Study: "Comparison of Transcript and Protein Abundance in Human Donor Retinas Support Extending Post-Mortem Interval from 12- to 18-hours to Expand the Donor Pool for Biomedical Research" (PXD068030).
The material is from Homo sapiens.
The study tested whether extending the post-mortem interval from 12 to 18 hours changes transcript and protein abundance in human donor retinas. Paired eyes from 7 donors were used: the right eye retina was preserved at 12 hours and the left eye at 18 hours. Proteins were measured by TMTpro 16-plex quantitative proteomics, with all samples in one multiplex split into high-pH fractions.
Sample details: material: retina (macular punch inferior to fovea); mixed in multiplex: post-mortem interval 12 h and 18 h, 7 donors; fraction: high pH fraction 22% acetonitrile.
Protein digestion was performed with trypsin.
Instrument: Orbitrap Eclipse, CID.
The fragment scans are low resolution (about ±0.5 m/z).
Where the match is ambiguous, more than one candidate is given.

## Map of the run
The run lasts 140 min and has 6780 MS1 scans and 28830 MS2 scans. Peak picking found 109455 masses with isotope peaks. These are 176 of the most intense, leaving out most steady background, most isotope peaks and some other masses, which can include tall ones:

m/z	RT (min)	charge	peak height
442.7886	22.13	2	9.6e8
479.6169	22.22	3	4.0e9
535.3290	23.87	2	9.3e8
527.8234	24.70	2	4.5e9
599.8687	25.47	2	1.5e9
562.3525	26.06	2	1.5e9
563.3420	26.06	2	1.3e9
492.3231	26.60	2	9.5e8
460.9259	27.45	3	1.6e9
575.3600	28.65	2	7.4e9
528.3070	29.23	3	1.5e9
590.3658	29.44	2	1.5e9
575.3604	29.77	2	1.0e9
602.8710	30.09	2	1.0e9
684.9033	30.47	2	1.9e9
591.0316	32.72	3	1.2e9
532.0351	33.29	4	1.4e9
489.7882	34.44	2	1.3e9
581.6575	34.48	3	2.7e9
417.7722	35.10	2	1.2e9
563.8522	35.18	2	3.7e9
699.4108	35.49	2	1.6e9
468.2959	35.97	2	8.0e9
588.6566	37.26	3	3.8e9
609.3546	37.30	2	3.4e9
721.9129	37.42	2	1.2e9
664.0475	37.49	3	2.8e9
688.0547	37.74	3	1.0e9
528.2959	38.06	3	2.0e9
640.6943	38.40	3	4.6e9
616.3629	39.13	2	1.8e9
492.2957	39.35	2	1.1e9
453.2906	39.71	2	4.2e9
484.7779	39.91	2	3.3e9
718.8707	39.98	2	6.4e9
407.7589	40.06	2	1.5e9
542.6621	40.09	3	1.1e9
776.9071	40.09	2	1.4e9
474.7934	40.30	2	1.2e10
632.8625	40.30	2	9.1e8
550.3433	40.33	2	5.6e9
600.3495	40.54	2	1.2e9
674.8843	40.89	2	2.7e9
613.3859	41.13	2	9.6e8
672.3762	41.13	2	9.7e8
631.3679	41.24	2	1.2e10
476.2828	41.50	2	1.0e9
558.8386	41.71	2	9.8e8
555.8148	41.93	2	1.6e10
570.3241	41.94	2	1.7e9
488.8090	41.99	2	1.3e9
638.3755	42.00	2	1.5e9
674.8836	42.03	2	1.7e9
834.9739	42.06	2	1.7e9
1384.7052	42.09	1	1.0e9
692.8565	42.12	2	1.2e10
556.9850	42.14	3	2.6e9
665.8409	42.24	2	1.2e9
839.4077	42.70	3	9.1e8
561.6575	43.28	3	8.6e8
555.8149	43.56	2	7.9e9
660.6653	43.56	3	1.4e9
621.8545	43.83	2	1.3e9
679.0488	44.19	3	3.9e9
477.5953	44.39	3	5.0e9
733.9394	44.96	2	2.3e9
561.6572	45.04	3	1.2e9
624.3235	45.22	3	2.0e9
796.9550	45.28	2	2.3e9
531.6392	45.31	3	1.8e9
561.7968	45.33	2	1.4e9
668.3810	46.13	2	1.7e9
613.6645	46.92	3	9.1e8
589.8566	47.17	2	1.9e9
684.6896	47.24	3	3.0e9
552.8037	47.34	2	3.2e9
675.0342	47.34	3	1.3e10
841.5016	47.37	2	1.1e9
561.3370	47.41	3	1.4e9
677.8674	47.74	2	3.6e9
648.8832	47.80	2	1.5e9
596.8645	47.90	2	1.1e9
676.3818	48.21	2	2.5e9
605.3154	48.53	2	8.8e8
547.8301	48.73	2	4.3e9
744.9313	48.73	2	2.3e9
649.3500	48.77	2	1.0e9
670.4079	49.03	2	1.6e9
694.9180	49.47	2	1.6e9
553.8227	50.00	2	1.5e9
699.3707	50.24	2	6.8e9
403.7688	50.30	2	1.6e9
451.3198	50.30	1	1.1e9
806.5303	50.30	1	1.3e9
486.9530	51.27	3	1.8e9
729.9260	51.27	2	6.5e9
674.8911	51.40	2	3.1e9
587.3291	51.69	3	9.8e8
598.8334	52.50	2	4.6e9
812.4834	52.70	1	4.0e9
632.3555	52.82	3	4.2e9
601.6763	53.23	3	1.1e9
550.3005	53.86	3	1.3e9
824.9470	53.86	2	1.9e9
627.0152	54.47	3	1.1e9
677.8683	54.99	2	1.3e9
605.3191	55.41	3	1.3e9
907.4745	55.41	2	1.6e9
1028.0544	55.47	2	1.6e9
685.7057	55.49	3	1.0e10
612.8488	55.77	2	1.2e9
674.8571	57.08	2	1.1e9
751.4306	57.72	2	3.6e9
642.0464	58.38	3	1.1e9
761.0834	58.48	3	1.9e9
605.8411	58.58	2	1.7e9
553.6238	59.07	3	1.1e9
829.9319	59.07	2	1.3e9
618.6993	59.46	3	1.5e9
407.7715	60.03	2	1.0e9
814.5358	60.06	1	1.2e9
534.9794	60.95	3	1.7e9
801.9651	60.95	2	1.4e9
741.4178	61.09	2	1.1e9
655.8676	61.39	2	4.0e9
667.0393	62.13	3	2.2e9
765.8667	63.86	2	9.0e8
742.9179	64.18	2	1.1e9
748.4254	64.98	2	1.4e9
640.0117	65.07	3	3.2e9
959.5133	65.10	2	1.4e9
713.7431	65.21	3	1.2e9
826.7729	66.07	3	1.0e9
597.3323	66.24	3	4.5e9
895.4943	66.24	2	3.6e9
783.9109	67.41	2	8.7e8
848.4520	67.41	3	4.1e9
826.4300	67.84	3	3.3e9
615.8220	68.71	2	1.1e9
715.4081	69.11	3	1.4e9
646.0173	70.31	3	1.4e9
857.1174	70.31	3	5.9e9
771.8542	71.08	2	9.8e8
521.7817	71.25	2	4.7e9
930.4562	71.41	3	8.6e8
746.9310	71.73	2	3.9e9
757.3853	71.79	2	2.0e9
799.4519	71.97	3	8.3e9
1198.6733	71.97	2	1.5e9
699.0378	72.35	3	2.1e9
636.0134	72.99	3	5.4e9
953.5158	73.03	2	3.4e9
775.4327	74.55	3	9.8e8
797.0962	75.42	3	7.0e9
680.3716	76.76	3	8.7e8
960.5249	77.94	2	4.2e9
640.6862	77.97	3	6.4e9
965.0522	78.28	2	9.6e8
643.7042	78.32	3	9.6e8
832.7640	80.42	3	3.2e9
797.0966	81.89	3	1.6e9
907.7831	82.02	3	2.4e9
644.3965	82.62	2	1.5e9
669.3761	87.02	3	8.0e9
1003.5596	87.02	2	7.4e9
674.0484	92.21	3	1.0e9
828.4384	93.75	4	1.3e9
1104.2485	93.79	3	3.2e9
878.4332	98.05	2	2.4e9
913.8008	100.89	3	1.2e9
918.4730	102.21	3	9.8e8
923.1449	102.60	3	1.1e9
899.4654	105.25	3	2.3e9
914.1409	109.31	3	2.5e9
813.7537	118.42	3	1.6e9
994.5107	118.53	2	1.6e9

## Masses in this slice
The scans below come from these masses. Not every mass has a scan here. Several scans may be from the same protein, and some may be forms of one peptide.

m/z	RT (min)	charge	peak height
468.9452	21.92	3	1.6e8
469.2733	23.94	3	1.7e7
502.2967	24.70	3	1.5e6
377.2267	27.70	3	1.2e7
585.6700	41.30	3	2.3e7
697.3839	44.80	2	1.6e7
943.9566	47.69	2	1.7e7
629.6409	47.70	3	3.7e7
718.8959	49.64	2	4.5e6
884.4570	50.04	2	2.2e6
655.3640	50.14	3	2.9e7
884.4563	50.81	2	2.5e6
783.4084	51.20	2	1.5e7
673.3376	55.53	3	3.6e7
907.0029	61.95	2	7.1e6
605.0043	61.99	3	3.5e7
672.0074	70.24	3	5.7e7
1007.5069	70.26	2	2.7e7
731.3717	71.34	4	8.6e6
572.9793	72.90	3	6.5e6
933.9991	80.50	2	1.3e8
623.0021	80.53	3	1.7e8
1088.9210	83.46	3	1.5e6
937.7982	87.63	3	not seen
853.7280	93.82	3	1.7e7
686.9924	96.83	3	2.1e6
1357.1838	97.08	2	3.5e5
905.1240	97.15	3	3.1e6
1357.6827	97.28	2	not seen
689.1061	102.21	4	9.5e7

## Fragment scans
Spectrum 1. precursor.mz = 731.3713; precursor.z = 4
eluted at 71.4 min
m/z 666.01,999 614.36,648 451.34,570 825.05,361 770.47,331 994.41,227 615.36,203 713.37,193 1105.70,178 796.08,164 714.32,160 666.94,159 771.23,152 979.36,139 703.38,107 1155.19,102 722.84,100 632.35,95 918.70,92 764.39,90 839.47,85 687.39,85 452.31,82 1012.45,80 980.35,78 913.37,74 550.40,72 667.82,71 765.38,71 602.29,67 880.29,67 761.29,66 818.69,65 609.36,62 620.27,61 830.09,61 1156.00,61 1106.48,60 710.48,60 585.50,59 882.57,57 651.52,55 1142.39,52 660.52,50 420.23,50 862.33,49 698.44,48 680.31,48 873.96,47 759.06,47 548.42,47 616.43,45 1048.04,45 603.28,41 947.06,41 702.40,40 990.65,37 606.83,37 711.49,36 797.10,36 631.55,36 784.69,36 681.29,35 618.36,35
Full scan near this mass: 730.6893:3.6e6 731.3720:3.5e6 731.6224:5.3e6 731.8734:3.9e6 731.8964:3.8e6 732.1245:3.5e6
Best candidate: (+304.21)-IDFVAHDDIPYSSAGSDDVYK(+304.21) (confidence 0.99)
From: Choline-phosphate cytidylyltransferase A (PCYT1A, P49585) (or a close relative)
Labelled peaks: y1 (451.34); y1 13C (452.31); y2 (614.36); y2 13C (615.36); b9++ (666.01); b3 (680.31); y3 (713.37); b11++ (796.08); b12++ (839.47); b14++ (918.70); b15++ (947.06); b16++ (990.65); y6-H2O (1012.45); b17++ (1048.04); b18++ (1105.70); b19++ (1155.19)

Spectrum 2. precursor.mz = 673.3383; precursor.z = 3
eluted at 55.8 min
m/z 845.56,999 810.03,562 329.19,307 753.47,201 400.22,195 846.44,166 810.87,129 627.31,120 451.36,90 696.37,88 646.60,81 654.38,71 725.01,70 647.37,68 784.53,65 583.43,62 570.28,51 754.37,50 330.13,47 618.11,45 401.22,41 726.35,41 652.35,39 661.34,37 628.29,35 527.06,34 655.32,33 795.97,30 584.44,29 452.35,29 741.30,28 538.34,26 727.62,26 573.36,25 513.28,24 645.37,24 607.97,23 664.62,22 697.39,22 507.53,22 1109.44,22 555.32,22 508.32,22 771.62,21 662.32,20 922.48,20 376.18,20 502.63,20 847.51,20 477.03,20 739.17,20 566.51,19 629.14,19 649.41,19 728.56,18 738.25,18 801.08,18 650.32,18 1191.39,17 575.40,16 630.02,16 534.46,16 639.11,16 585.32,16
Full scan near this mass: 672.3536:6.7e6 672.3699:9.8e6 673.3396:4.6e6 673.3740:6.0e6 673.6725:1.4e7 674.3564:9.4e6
Best candidate: (+304.21)-SYVSSGEMM(+15.99)VGGLAPGR (confidence 0.85); alternatively (+304.21)-SYVSSGEM(+15.99)MVGGLAPGR (confidence 0.15)
Localization is not certain.
From: Glial fibrillary acidic protein (GFAP, P14136)
Labelled peaks for the leading candidate: y3 (329.19); y4 (400.22); y4 13C (401.22); y5 (513.28); b2 (555.32); y6 (570.28); b8++ (573.36); y7 (627.31); y7 13C (628.29); b9++ (646.60); b3 (654.38); b3 13C (655.32); b10++ (696.37); b11++ (725.01); y8 (726.35); b4 (741.30); b12++ (753.47); b13++ (810.03); b14++ (845.56); b16++ (922.48)

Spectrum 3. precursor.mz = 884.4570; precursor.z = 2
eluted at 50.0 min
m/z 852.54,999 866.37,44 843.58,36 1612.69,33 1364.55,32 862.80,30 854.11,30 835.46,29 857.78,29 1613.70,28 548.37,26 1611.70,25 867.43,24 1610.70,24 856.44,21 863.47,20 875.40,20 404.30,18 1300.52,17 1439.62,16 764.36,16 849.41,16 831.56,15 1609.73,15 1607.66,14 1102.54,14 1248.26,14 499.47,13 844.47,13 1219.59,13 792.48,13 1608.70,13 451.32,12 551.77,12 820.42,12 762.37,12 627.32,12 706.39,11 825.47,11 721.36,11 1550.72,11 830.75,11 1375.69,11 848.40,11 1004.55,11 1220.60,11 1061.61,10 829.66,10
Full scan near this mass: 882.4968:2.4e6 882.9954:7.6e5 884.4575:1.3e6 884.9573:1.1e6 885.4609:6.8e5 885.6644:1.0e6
Best candidate: (+304.21)-VSSGEM(+15.99)MVGGLAPGR (confidence 0.35); alternatively (+304.21)-VSSGEMM(+15.99)VGGLAPGR (confidence 0.30)
Localization is not certain.
From: Glial fibrillary acidic protein (GFAP, P14136), if the peptide is right
Labelled peaks for the leading candidate: y14 (1364.55)

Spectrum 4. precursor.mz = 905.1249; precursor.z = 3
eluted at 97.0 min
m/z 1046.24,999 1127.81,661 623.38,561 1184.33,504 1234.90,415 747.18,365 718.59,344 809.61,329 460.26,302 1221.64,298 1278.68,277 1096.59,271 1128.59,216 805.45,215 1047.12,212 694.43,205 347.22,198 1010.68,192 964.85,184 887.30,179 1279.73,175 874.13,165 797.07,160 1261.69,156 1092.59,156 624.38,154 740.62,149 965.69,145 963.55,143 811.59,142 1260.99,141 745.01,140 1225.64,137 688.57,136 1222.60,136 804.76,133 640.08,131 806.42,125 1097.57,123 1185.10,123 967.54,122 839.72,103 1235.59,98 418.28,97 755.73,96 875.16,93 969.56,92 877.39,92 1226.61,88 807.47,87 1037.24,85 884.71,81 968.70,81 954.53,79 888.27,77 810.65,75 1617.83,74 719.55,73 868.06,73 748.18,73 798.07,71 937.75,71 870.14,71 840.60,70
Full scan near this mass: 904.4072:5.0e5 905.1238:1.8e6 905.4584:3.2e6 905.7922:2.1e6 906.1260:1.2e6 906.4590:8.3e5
Best candidate: (+304.21)-LTLDSEEEGPLEEC(+57.02)LAYLTAR (confidence 0.99)
From: FAD synthase (FLAD1, Q8NFF5)
Labelled peaks: y3 (347.22); b1 (418.28); y4 (460.26); y5 (623.38); y5 13C (624.38); b10++ (688.57); y6 (694.43); y12++ (718.59); b11++ (745.01); y13++ (747.18); y7 (807.47); b12++ (809.61); y14++ (811.59); b13++ (874.13); b6 (963.55); y8 (967.54); y8 13C (968.70); b15++ (1010.68); b16-H2O++ (1037.24); b16++ (1046.24); b7 (1092.59); y9 (1096.59); y9 13C (1097.57); b17++ (1127.81); b18++ (1184.33); b8 (1221.64); b8 13C (1222.60); y10 (1225.64); y10 13C (1226.61); b19++ (1234.90); b9 (1278.68); b9 13C (1279.73); b12 (1617.83)

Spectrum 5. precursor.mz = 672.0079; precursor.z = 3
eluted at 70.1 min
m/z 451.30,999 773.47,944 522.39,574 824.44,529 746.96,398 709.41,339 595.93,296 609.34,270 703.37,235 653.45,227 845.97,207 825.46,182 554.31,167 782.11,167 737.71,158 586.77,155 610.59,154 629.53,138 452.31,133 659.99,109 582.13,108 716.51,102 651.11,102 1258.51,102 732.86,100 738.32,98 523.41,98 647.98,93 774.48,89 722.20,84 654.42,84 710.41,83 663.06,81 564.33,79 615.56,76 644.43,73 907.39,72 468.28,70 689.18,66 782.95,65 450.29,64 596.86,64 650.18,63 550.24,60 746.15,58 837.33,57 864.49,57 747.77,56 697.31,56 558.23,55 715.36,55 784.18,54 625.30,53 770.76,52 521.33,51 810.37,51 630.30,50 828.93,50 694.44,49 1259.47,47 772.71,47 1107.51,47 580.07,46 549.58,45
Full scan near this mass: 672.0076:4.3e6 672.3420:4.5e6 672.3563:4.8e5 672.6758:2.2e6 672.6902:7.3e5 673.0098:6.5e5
Best candidate: (+304.21)-YQIDPDAC(+47.98)FSAK(+304.21) (confidence 0.90)
From: Non-selective voltage-gated ion channel VDAC1 (VDAC1, P21796)
Labelled peaks: y1 (451.30); y1 13C (452.31); b1 (468.28); y2 (522.39); y2 13C (523.41); b7++ (554.31); y8-H2O++ (586.77); y8++ (595.93); y3 (609.34); y9++ (653.45); b9-H2O++ (694.44); b9++ (703.37); b3 (709.41); b3 13C (710.41); b10++ (746.96); b11-H2O++ (773.47); b4 (824.44); b4 13C (825.46); y5 (907.39); b7 (1107.51); b8 (1258.51); b8 13C (1259.47)

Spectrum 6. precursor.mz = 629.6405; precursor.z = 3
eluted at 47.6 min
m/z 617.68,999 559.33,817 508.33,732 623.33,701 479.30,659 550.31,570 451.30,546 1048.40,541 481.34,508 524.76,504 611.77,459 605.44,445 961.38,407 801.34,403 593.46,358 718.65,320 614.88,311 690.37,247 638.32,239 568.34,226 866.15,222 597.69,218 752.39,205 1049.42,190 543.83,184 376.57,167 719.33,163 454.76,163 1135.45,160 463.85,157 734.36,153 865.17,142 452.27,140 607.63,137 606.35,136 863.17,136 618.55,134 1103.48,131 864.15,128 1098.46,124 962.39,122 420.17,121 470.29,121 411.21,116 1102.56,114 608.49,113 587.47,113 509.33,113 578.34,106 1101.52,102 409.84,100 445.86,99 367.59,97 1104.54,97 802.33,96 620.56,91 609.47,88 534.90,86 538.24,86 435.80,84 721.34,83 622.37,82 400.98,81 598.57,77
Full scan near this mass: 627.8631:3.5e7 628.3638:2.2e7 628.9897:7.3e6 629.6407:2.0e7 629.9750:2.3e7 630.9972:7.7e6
Best candidate: (+304.21)-FGEYC(+57.02)SSEN(+0.98)GK(+304.21) (confidence 0.99)
From: Uncharacterized protein KIAA0513 (KIAA0513, O60268)
Labelled peaks: y5++ (420.17); y1 (451.30); y6++ (463.85); b5++ or a2 (481.34); y2 (508.33); b6++ (524.76); y7++ (543.83); b7-H2O++ (559.33); b7++ (568.34); y3 (623.33); b3 (638.32); b10++ or y10++ (718.65); y4-H2O (734.36); y4 (752.39); b4 (801.34); b4 13C (802.33); b5 (961.38); b5 13C (962.39); b6 (1048.40); b6 13C (1049.42); b7 (1135.45)

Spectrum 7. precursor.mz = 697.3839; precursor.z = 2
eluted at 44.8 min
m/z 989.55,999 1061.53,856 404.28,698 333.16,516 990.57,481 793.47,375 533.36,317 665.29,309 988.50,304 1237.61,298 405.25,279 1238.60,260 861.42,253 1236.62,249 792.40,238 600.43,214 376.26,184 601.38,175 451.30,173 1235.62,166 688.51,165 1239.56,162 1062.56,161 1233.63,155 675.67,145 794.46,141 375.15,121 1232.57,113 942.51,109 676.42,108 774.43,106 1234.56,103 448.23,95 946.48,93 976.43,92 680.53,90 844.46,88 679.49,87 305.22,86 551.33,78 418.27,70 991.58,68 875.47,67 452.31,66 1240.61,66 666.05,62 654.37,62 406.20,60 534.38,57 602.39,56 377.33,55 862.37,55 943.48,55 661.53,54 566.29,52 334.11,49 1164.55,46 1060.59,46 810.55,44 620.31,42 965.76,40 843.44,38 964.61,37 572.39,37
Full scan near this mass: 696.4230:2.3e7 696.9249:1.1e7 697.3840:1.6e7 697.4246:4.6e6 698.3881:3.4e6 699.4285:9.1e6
Best candidate: (+304.21)-LDQLTAN(+0.98)SAR (confidence 0.98)
From: Glial fibrillary acidic protein (GFAP, P14136)
Labelled peaks: y3 (333.16); b1 (418.27); y4 (448.23); b2 (533.36); b2 13C (534.38); y6 (620.31); b3 (661.53); parent-H2O++ (688.51); b4 (774.43); y8-H2O (843.44); y8-NH3 (844.46); y8 (861.42); y8 13C (862.37); b5 (875.47); b6 (946.48); y9 (976.43); b7 (1061.53); b7 13C (1062.56)

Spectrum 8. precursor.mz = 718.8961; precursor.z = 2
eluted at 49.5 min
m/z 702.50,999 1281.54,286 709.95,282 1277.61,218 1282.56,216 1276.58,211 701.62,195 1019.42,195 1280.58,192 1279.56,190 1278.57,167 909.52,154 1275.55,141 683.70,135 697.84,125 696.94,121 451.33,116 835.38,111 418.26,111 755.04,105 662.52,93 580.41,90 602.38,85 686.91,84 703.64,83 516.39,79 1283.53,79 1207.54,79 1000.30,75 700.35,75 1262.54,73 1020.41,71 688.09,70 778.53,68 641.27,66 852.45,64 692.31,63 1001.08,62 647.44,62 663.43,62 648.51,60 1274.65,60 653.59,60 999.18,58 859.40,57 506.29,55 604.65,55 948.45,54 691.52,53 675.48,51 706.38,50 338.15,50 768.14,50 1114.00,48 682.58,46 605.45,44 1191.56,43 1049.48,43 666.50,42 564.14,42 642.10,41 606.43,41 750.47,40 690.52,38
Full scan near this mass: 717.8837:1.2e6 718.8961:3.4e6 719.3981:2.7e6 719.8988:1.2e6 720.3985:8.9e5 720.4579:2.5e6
Best candidate: (+304.21)-IC(+57.02)QELTAAAR (confidence 0.90)
From: Threonine--tRNA ligase, mitochondrial (TARS2, Q9BW92)
Labelled peaks: b1 (418.26); y6 (602.38); b3 (706.38); parent-H2O++ (709.95); b4 (835.38); y8 (859.40); b5 (948.45); y9 (1019.42); y9 13C (1020.41); b6 (1049.48); b8 (1191.56); b9 (1262.54)

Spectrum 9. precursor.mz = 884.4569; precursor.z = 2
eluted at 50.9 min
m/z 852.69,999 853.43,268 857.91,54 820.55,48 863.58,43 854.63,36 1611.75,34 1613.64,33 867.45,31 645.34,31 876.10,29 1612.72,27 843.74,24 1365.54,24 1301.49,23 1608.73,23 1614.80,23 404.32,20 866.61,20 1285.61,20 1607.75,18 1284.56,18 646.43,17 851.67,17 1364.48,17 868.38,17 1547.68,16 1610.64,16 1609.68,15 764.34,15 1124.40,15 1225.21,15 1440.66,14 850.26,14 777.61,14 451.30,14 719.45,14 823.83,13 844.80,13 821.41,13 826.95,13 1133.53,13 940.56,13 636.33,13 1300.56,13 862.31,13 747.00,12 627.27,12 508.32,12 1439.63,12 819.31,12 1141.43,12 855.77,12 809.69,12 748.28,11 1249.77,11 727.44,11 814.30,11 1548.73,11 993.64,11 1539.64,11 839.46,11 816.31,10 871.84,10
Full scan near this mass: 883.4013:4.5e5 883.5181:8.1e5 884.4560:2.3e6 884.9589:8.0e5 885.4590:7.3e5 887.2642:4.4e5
Best candidate: (+304.21)-VSSGEM(+15.99)MVGGLAPGR (confidence 0.50); alternatively (+304.21)-VSSGEMM(+15.99)VGGLAPGR (confidence 0.05)
Localization is not certain.
From: Glial fibrillary acidic protein (GFAP, P14136), if the peptide is right
Labelled peaks for the leading candidate: b1 (404.32)

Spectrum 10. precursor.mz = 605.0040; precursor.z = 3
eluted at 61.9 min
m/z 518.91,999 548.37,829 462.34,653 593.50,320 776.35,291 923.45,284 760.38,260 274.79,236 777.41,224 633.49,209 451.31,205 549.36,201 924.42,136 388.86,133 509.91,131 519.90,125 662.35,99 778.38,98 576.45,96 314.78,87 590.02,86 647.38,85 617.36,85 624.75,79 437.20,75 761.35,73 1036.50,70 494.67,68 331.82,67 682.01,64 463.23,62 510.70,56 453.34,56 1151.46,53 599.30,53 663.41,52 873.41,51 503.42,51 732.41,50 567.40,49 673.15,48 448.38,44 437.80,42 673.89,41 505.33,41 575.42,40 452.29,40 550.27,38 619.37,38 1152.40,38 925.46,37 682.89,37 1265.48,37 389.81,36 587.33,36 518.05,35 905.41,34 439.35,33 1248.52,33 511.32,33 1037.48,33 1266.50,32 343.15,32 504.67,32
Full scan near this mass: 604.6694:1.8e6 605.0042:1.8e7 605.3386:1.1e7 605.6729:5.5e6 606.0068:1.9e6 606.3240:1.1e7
Best candidate: (+304.21)-DVQEFIDNPK(+304.21) (confidence 0.99)
From: Mitochondrial chaperone BCS1 (BCS1L, Q9Y276)
Labelled peaks: y2++ (274.79); y3++ (331.82); b4++ (388.86); y1 (451.31); y1 13C (452.29); b5-H2O++ (453.34); b5++ (462.34); b6-H2O++ (509.91); b6++ (518.91); y2 (548.37); y2 13C (549.36); b7-H2O++ (567.40); b7++ (576.45); a3 (619.37); b8++ (633.49); b3 (647.38); y3 (662.35); y3 13C (663.41); b9++ (682.01); y4-NH3 (760.38); y4-NH3 13C (761.35); b4 (776.35); y4 (777.41); y4 13C (778.38); b5-H2O (905.41); b5 (923.45); b5 13C (924.42); b6 (1036.50); b7 (1151.46); b7 13C (1152.40); b8 (1265.48); b8 13C (1266.50)

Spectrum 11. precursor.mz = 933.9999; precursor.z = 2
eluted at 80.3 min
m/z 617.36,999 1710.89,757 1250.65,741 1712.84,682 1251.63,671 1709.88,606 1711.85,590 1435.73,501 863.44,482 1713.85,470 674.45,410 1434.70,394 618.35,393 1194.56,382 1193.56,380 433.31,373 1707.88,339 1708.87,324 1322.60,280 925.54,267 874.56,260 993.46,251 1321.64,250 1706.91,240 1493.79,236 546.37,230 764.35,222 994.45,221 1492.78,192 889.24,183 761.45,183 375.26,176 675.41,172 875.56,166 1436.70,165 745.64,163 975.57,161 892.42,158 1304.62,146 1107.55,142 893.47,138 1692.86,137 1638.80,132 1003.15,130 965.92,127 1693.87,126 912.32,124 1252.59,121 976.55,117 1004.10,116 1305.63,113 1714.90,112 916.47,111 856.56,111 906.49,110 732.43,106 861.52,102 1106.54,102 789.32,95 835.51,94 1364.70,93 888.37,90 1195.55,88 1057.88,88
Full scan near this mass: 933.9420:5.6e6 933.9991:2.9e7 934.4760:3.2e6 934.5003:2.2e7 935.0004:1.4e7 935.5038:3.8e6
Best candidate: (+304.21)-QLQSLTC(+57.02)DLESLR (confidence 0.99)
From: Glial fibrillary acidic protein (GFAP, P14136)
Labelled peaks: y3 (375.26); b1 (433.31); b2 (546.37); y5 (617.36); y5 13C (618.35); b3 (674.45); b3 13C (675.41); y6 (732.43); b4 (761.45); b5-H2O (856.56); b5 (874.56); b5 13C (875.56); y7 (892.42); b6 (975.57); b6 13C (976.55); y8 (993.46); y9 (1106.54); y10 (1193.56); b8 (1250.65); b8 13C (1251.63); y11-NH3 (1304.62); y11-NH3 13C (1305.63); y11 (1321.64); y12 (1434.70); b10 (1492.78); b12 (1692.86); b12 13C (1693.87)

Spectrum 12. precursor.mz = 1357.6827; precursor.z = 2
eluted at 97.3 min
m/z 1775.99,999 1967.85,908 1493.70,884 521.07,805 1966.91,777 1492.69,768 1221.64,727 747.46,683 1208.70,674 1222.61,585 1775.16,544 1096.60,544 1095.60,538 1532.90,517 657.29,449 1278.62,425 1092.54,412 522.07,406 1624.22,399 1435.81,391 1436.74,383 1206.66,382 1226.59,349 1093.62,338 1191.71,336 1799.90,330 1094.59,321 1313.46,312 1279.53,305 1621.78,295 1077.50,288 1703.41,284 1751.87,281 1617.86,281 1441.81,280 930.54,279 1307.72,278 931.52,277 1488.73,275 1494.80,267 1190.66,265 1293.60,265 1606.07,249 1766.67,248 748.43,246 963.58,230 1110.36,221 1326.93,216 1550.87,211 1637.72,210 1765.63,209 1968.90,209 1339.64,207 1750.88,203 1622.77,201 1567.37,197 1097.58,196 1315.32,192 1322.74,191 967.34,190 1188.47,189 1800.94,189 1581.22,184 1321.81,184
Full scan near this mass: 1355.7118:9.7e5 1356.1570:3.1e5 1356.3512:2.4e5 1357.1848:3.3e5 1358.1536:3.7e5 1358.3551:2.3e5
Best candidate: (+304.21)-LTLDSEEEGPLEEC(+57.02)LAYLTAR via the M+1 peak (confidence 0.90)
From: FAD synthase (FLAD1, Q8NFF5)
Labelled peaks: b4 (747.46); b4 13C (748.43); b6 (963.58); b7 (1092.54); b7 13C (1093.62); y9 (1096.60); y9 13C (1097.58); b8 (1221.64); b8 13C (1222.61); b9 (1278.62); b9 13C (1279.53); y12 (1435.81); y12 13C (1436.74); b11 (1488.73); y13 (1492.69); y13 13C (1493.70); b12 (1617.86); y14 (1621.78); y14 13C (1622.77); y15 (1750.88); y17 (1966.91); y17 13C (1967.85)

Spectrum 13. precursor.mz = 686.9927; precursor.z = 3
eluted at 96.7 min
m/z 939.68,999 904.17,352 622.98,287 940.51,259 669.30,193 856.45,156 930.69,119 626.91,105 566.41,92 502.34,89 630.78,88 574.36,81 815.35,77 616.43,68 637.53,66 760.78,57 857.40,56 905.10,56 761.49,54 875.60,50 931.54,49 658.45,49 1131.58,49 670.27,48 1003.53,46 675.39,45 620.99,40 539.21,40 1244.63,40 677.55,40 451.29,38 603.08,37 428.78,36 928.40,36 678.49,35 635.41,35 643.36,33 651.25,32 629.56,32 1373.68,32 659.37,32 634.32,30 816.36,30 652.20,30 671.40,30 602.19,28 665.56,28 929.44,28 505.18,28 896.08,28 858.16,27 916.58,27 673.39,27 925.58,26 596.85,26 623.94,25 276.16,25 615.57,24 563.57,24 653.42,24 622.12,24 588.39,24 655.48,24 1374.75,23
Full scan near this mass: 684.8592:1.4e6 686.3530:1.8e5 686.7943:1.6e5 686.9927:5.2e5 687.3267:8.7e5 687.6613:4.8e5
Best candidate: (+304.21)-SSYDVFQLEFNDGAY (confidence 0.90)
From: Fascin (FSCN1, Q16658)
Labelled peaks: a2 (451.29); b6++ (502.34); y5 (539.21); b7++ (566.41); b8++ (622.98); y6-NH3 (669.30); y6-NH3 13C (670.27); y7 (815.35); y7 13C (816.36); b5 (856.45); b5 13C (857.40); b12++ (875.60); b13++ (904.17); y8 (928.40); b14-H2O++ (930.69); b14++ (939.68); b6 (1003.53); b7 (1131.58); b8 (1244.63); b9 (1373.68); b9 13C (1374.75)

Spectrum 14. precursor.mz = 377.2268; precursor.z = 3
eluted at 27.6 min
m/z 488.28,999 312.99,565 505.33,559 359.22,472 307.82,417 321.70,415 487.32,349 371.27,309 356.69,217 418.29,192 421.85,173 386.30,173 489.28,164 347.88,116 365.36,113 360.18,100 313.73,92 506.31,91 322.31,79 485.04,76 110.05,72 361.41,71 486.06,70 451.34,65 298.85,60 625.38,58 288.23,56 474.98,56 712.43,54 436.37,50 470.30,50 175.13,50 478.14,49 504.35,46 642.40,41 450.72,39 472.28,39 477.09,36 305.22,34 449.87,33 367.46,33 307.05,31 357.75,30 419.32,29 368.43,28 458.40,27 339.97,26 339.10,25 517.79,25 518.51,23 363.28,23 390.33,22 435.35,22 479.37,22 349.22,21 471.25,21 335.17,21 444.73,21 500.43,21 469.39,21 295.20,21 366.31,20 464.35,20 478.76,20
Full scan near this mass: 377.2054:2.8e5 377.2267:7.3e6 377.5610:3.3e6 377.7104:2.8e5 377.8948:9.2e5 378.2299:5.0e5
Best candidate: (+304.21)-LSHEALR (confidence 0.99)
From: Carnitine O-palmitoyltransferase 1, liver isoform (CPT1A, P50416)
Labelled peaks: imm(H) (110.05); y1 (175.13); y2 (288.23); y5++ (312.99); b3++ (321.70); y6-H2O++ (347.88); y6++ (356.69); y3 (359.22); y3 13C (360.18); parent-H2O+++ (371.27); b4++ (386.30); a1 (390.33); b1 (418.29); b1 13C (419.32); b5++ (421.85); b2-H2O (487.32); y4 (488.28); y4 13C (489.28); b2 (505.33); b2 13C (506.31); y5 (625.38); b3 (642.40); y6 (712.43)

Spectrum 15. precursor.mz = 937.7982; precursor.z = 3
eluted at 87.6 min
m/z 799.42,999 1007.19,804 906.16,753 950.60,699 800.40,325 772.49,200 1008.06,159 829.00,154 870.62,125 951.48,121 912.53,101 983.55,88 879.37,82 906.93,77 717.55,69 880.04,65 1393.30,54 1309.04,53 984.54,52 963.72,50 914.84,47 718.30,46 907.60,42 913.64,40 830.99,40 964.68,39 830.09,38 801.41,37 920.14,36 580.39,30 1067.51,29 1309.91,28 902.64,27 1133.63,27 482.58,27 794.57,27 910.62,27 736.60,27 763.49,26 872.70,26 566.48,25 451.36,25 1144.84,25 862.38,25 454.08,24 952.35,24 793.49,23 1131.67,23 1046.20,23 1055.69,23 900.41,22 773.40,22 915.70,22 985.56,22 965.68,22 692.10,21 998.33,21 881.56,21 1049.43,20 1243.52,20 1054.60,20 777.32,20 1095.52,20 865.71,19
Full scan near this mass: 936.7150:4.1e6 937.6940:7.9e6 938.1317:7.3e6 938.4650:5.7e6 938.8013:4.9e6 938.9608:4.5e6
Best candidate: (+304.21)-AN(+0.98)C(+57.02)SDNEFTQALTAAIPPESLTR (confidence 0.25); alternatively (+304.21)-ANC(+57.02)SDN(+0.98)EFTQALTAAIPPESLTR (confidence 0.25)
Localization is not certain.
From: MICOS complex subunit MIC60 (IMMT, Q16891), if the peptide is right
Labelled peaks for the leading candidate: b11++ (772.49); y7 (799.42); y7 13C (800.40); b12++ (829.00); b13-H2O++ (870.62); b13++ (879.37); b14-H2O++ (906.16); y8 (912.53); y8 13C (913.64); b15++ (950.60); y9 (983.55); y9 13C (984.54); b16++ (1007.19); y10 (1054.60); b17++ (1055.69); b8 (1243.52)

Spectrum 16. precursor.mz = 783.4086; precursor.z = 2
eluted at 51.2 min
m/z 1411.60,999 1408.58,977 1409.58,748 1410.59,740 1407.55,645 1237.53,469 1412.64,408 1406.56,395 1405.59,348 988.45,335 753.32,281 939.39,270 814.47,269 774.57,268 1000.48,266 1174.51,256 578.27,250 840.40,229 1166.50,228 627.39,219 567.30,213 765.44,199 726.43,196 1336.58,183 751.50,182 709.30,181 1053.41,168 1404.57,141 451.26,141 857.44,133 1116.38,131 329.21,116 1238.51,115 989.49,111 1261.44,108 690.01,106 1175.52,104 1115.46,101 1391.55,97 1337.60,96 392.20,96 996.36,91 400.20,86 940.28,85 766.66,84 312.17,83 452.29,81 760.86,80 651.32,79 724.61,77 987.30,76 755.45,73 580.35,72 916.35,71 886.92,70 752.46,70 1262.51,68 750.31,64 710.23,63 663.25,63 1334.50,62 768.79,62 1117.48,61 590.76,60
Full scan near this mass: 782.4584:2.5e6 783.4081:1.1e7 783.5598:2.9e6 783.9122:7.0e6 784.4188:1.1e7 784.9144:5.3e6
Relative to scan 2, the neutral mass is about 452.19 Da lighter. The peaks in common include that scan's y3, y4, y7 and y8.
Best candidate: (+304.21)-SGEMMVGGLAPGR (confidence 0.99)
From: Glial fibrillary acidic protein (GFAP, P14136)
Labelled peaks: y3-NH3 (312.17); y3 (329.21); b1 (392.20); y4 (400.20); b3 (578.27); y7 (627.39); b4 (709.30); b4 13C (710.23); y8 (726.43); parent-H2O++ (774.57); b5 or y9-NH3 (840.40); y9 (857.44); b6 (939.39); b6 13C (940.28); y10 (988.45); y10 13C (989.49); b7 (996.36); b8 (1053.41); b9 (1166.50); y12 (1174.51); y12 13C (1175.52); b10 (1237.53); b10 13C (1238.51); b11 (1334.50); b12 (1391.55)

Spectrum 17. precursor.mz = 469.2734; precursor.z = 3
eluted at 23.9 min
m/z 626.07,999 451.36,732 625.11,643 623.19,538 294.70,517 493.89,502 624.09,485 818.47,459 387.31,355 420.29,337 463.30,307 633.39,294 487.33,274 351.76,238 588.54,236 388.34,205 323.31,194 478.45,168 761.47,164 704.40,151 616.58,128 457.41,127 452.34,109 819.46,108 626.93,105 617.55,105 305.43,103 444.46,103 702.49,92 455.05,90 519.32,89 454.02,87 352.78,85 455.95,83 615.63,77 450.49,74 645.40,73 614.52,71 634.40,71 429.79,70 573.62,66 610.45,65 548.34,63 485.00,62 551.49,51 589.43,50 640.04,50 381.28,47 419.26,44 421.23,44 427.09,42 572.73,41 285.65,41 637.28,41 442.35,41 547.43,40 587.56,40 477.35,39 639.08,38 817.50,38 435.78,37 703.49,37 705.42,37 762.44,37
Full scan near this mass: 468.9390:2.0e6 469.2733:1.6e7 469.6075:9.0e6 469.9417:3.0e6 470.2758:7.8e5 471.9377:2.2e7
Best candidate: (+304.21)-N(+0.98)VNAGGHK(+304.21) (confidence 0.95)
From: Non-selective voltage-gated ion channel VDAC1 (VDAC1, P21796)
Labelled peaks: y2++ (294.70); y3++ (323.31); y4++ (351.76); b5++ (381.28); y5++ (387.31); b1 (420.29); b1 13C (421.23); y6++ (444.46); y1 (451.36); y1 13C (452.34); parent-H2O+++ (463.30); b7++ (478.45); y7++ (493.89); b2 (519.32); y2 (588.54); y2 13C (589.43); b3 (633.39); b3 13C (634.40); y3 (645.40); y4 (702.49); y4 13C (703.49); b4 (704.40); b4 13C (705.42); b5 (761.47); b5 13C (762.44); b6 (818.47); b6 13C (819.46)

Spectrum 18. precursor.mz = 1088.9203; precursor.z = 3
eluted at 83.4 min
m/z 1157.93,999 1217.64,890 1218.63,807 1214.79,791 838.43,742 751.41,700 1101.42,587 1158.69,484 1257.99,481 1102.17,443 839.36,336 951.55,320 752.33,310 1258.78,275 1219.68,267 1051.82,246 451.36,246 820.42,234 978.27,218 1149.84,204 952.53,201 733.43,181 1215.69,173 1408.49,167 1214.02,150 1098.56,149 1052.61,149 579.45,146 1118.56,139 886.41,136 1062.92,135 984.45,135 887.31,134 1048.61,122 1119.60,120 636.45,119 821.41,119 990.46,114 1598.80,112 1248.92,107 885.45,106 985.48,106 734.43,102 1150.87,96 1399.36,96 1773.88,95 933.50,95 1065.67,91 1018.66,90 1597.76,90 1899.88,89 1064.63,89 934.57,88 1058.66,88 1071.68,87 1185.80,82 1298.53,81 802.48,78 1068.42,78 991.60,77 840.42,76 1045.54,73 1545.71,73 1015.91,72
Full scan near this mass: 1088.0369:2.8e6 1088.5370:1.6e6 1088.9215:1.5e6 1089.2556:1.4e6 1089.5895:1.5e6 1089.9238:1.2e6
Best candidate: (+304.21)-AQQETQQVPTEEVSLEVLLSN(+0.98)GQK(+304.21) (confidence 0.90)
From: Sorting nexin-17 (SNX17, Q15036)
Labelled peaks: y1 (451.36); y2 (579.45); y3 (636.45); y4-H2O or a4 (733.43); y4 (751.41); y4 13C (752.33); y5-H2O (820.42); y5 (838.43); y5 13C (839.36); y6-H2O (933.50); y6 (951.55); y6 13C (952.53); b15-H2O++ (978.27); b6 (990.46); b6 13C (991.60); b16++ (1051.82); y7 (1064.63); b17++ (1101.42); b7 (1118.56); b7 13C (1119.60); b18++ (1157.93); b19++ (1214.02); b8 (1217.64); b8 13C (1218.63); b20-H2O++ (1248.92); b20++ (1257.99)

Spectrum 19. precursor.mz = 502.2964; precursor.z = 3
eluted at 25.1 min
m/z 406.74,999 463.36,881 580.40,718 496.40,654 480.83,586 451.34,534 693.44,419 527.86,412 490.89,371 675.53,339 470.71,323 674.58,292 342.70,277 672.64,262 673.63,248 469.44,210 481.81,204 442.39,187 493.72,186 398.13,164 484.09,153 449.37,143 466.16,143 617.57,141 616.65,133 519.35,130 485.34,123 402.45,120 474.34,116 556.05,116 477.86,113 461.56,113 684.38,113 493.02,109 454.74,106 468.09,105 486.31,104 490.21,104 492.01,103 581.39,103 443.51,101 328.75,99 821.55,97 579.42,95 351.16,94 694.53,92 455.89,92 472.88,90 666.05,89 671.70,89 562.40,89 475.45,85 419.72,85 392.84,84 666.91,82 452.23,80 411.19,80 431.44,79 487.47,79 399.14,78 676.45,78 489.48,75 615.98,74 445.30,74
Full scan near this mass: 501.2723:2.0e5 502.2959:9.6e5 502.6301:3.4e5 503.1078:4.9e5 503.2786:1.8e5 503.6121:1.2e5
Best candidate: (+304.21)-HNQQLEK(+304.21) (confidence 0.99)
From: ERC protein 2 (ERC2, O15083)
Labelled peaks: b4++ (406.74); y4++ (411.19); b1 (442.39); y1 (451.34); y1 13C (452.23); b5++ (463.36); parent-H2O+++ (496.40); b6++ (527.86); y2 (580.40); y2 13C (581.39); b3 (684.38); y3 (693.44); y3 13C (694.53); y4 (821.55)

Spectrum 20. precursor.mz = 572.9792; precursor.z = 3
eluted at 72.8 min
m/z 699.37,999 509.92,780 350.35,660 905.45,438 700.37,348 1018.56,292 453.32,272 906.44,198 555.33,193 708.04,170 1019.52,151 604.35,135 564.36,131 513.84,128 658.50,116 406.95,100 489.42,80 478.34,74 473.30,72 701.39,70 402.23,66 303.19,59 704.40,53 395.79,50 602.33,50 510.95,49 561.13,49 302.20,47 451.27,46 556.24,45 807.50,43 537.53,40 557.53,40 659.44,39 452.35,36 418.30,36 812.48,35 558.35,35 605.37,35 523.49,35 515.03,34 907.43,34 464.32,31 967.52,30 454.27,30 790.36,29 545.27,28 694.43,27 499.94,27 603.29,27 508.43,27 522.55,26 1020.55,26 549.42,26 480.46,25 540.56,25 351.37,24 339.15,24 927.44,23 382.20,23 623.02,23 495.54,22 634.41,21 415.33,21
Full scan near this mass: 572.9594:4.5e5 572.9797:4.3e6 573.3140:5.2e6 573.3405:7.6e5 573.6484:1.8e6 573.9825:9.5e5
Best candidate: (+304.21)-LGEWDLPEAVQR (confidence 0.99)
From: Threonine--tRNA ligase, mitochondrial (TARS2, Q9BW92)
Labelled peaks: y2 (303.19); y6++ (350.35); y3 (402.23); y7++ (406.95); b1 (418.30); b5++ (453.32); y8++ (464.32); y4 (473.30); b6++ (509.92); y5 (602.33); y5 13C (603.29); b3 (604.35); b3 13C (605.37); b9++ (658.50); y6 (699.37); y6 13C (700.37); b10++ (708.04); b4 (790.36); y7 (812.48); b5 (905.45); b5 13C (906.44); y8 (927.44); b6 (1018.56); b6 13C (1019.52)

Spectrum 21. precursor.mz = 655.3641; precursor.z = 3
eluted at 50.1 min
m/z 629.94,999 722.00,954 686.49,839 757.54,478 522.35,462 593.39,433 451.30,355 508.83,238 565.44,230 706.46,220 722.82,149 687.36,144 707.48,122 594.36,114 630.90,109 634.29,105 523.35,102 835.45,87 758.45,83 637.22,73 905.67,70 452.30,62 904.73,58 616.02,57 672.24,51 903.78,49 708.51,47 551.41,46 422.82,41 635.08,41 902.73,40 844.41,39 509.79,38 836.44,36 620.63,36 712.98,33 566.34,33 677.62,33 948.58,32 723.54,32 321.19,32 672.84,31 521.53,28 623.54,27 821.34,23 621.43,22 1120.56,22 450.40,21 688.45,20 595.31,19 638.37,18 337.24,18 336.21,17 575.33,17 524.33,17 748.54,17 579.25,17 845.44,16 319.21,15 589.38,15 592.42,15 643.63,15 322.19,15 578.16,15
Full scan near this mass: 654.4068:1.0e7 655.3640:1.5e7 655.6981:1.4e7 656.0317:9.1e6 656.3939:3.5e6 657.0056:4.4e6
Best candidate: (+304.21)-C(+57.02)IEHGDLELAAK(+304.21) (confidence 0.99)
From: MICOS complex subunit MIC60 (IMMT, Q16891)
Labelled peaks: b4++ (422.82); y1 (451.30); y1 13C (452.30); b6++ (508.83); y2 (522.35); y2 13C (523.35); b7++ (565.44); y3 (593.39); y3 13C (594.36); b9++ (686.49); y4 (706.46); y4 13C (707.48); b10++ (722.00); b11++ (757.54); y5 (835.45); y5 13C (836.44); b4 (844.41); b4 13C (845.44); y6 (948.58); y8 (1120.56)

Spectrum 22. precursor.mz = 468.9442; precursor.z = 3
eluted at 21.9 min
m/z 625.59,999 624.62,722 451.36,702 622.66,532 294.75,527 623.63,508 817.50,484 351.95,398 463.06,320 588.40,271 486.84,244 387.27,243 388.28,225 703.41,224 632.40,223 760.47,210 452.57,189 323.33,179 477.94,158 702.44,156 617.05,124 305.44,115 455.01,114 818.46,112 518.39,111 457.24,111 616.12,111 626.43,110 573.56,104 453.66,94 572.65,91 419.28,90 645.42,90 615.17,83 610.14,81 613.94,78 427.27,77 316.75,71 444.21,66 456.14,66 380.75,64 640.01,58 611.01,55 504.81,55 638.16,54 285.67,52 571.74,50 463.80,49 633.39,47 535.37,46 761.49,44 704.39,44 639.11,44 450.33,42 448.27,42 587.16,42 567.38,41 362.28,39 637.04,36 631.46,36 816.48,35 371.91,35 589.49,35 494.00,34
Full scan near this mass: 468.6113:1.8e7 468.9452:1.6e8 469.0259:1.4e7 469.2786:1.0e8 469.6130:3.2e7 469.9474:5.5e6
Against scan 17, this peptide measures about 0.99 Da lighter. The peaks in common include that scan's y2, y2++, y3, y3++, y4, y4++, y5++ and y7++.
Best candidate: (+304.21)-NVNAGGHK(+304.21) (confidence 0.99)
From: Non-selective voltage-gated ion channel VDAC1 (VDAC1, P21796)
Labelled peaks: y2++ (294.75); y3++ (323.33); y4++ (351.95); b5++ (380.75); y5++ (387.27); b1 (419.28); y1 (451.36); parent-H2O+++ (463.06); b7++ (477.94); y7++ (494.00); b2 (518.39); y2 (588.40); y2 13C (589.49); b3 (632.40); b3 13C (633.39); y3 (645.42); y4 (702.44); b4 (703.41); b4 13C (704.39); b5 (760.47); b5 13C (761.49); b6 (817.50); b6 13C (818.46)

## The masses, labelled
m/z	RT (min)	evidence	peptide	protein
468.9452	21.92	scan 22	(+304.21)-NVNAGGHK(+304.21)	VDAC1
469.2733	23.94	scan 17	(+304.21)-N(+0.98)VNAGGHK(+304.21)	VDAC1
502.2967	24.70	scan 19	(+304.21)-HNQQLEK(+304.21)	ERC2
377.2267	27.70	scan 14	(+304.21)-LSHEALR	CPT1A
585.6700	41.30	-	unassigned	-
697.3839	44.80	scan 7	(+304.21)-LDQLTAN(+0.98)SAR	GFAP
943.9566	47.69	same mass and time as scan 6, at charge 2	(+304.21)-FGEYC(+57.02)SSEN(+0.98)GK(+304.21)	KIAA0513
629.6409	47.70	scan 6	(+304.21)-FGEYC(+57.02)SSEN(+0.98)GK(+304.21)	KIAA0513
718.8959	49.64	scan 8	(+304.21)-IC(+57.02)QELTAAAR	TARS2
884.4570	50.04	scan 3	(+304.21)-VSSGEM(+15.99)MVGGLAPGR (only a guess)	GFAP, if the peptide is right
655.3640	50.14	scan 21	(+304.21)-C(+57.02)IEHGDLELAAK(+304.21)	IMMT
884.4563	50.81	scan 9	(+304.21)-VSSGEM(+15.99)MVGGLAPGR (only a guess)	GFAP, if the peptide is right
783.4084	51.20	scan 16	(+304.21)-SGEMMVGGLAPGR	GFAP
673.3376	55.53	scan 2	(+304.21)-SYVSSGEMM(+15.99)VGGLAPGR (site uncertain)	GFAP
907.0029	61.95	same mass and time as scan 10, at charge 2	(+304.21)-DVQEFIDNPK(+304.21)	BCS1L
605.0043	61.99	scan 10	(+304.21)-DVQEFIDNPK(+304.21)	BCS1L
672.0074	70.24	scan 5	(+304.21)-YQIDPDAC(+47.98)FSAK(+304.21)	VDAC1
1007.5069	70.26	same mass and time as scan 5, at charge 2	(+304.21)-YQIDPDAC(+47.98)FSAK(+304.21)	VDAC1
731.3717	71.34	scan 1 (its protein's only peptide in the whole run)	(+304.21)-IDFVAHDDIPYSSAGSDDVYK(+304.21)	PCYT1A (or a close relative) (rests on one peptide)
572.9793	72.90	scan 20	(+304.21)-LGEWDLPEAVQR	TARS2
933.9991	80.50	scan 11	(+304.21)-QLQSLTC(+57.02)DLESLR	GFAP
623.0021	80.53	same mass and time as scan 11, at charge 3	(+304.21)-QLQSLTC(+57.02)DLESLR	GFAP
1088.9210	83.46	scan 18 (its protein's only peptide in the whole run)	(+304.21)-AQQETQQVPTEEVSLEVLLSN(+0.98)GQK(+304.21)	SNX17 (rests on one peptide)
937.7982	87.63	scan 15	(+304.21)-AN(+0.98)C(+57.02)SDNEFTQALTAAIPPESLTR (only a guess)	IMMT, if the peptide is right
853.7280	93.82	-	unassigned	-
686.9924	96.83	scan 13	(+304.21)-SSYDVFQLEFNDGAY	FSCN1
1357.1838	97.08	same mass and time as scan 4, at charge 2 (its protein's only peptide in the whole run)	(+304.21)-LTLDSEEEGPLEEC(+57.02)LAYLTAR	FLAD1 (rests on one peptide)
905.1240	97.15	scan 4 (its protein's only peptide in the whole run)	(+304.21)-LTLDSEEEGPLEEC(+57.02)LAYLTAR	FLAD1 (rests on one peptide)
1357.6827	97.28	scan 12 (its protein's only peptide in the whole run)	(+304.21)-LTLDSEEEGPLEEC(+57.02)LAYLTAR via the M+1 peak	FLAD1 (rests on one peptide)
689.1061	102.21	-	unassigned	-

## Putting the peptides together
- Scans 2, 7, 11 and 16: 4 peptides of Glial fibrillary acidic protein (GFAP, P14136). These scans cover residues 13-29, 127-136 and 288-300 of its 432 residues. Scans 3 and 9 may belong here too.
- Scans 5, 17 and 22: 2 peptides of Non-selective voltage-gated ion channel VDAC1 (VDAC1, P21796). These scans cover residues 225-236 and 267-274 of its 283 residues.
- Scans 8 and 20: 2 peptides of Threonine--tRNA ligase, mitochondrial (TARS2, Q9BW92). These scans cover residues 184-193 and 691-702 of its 718 residues.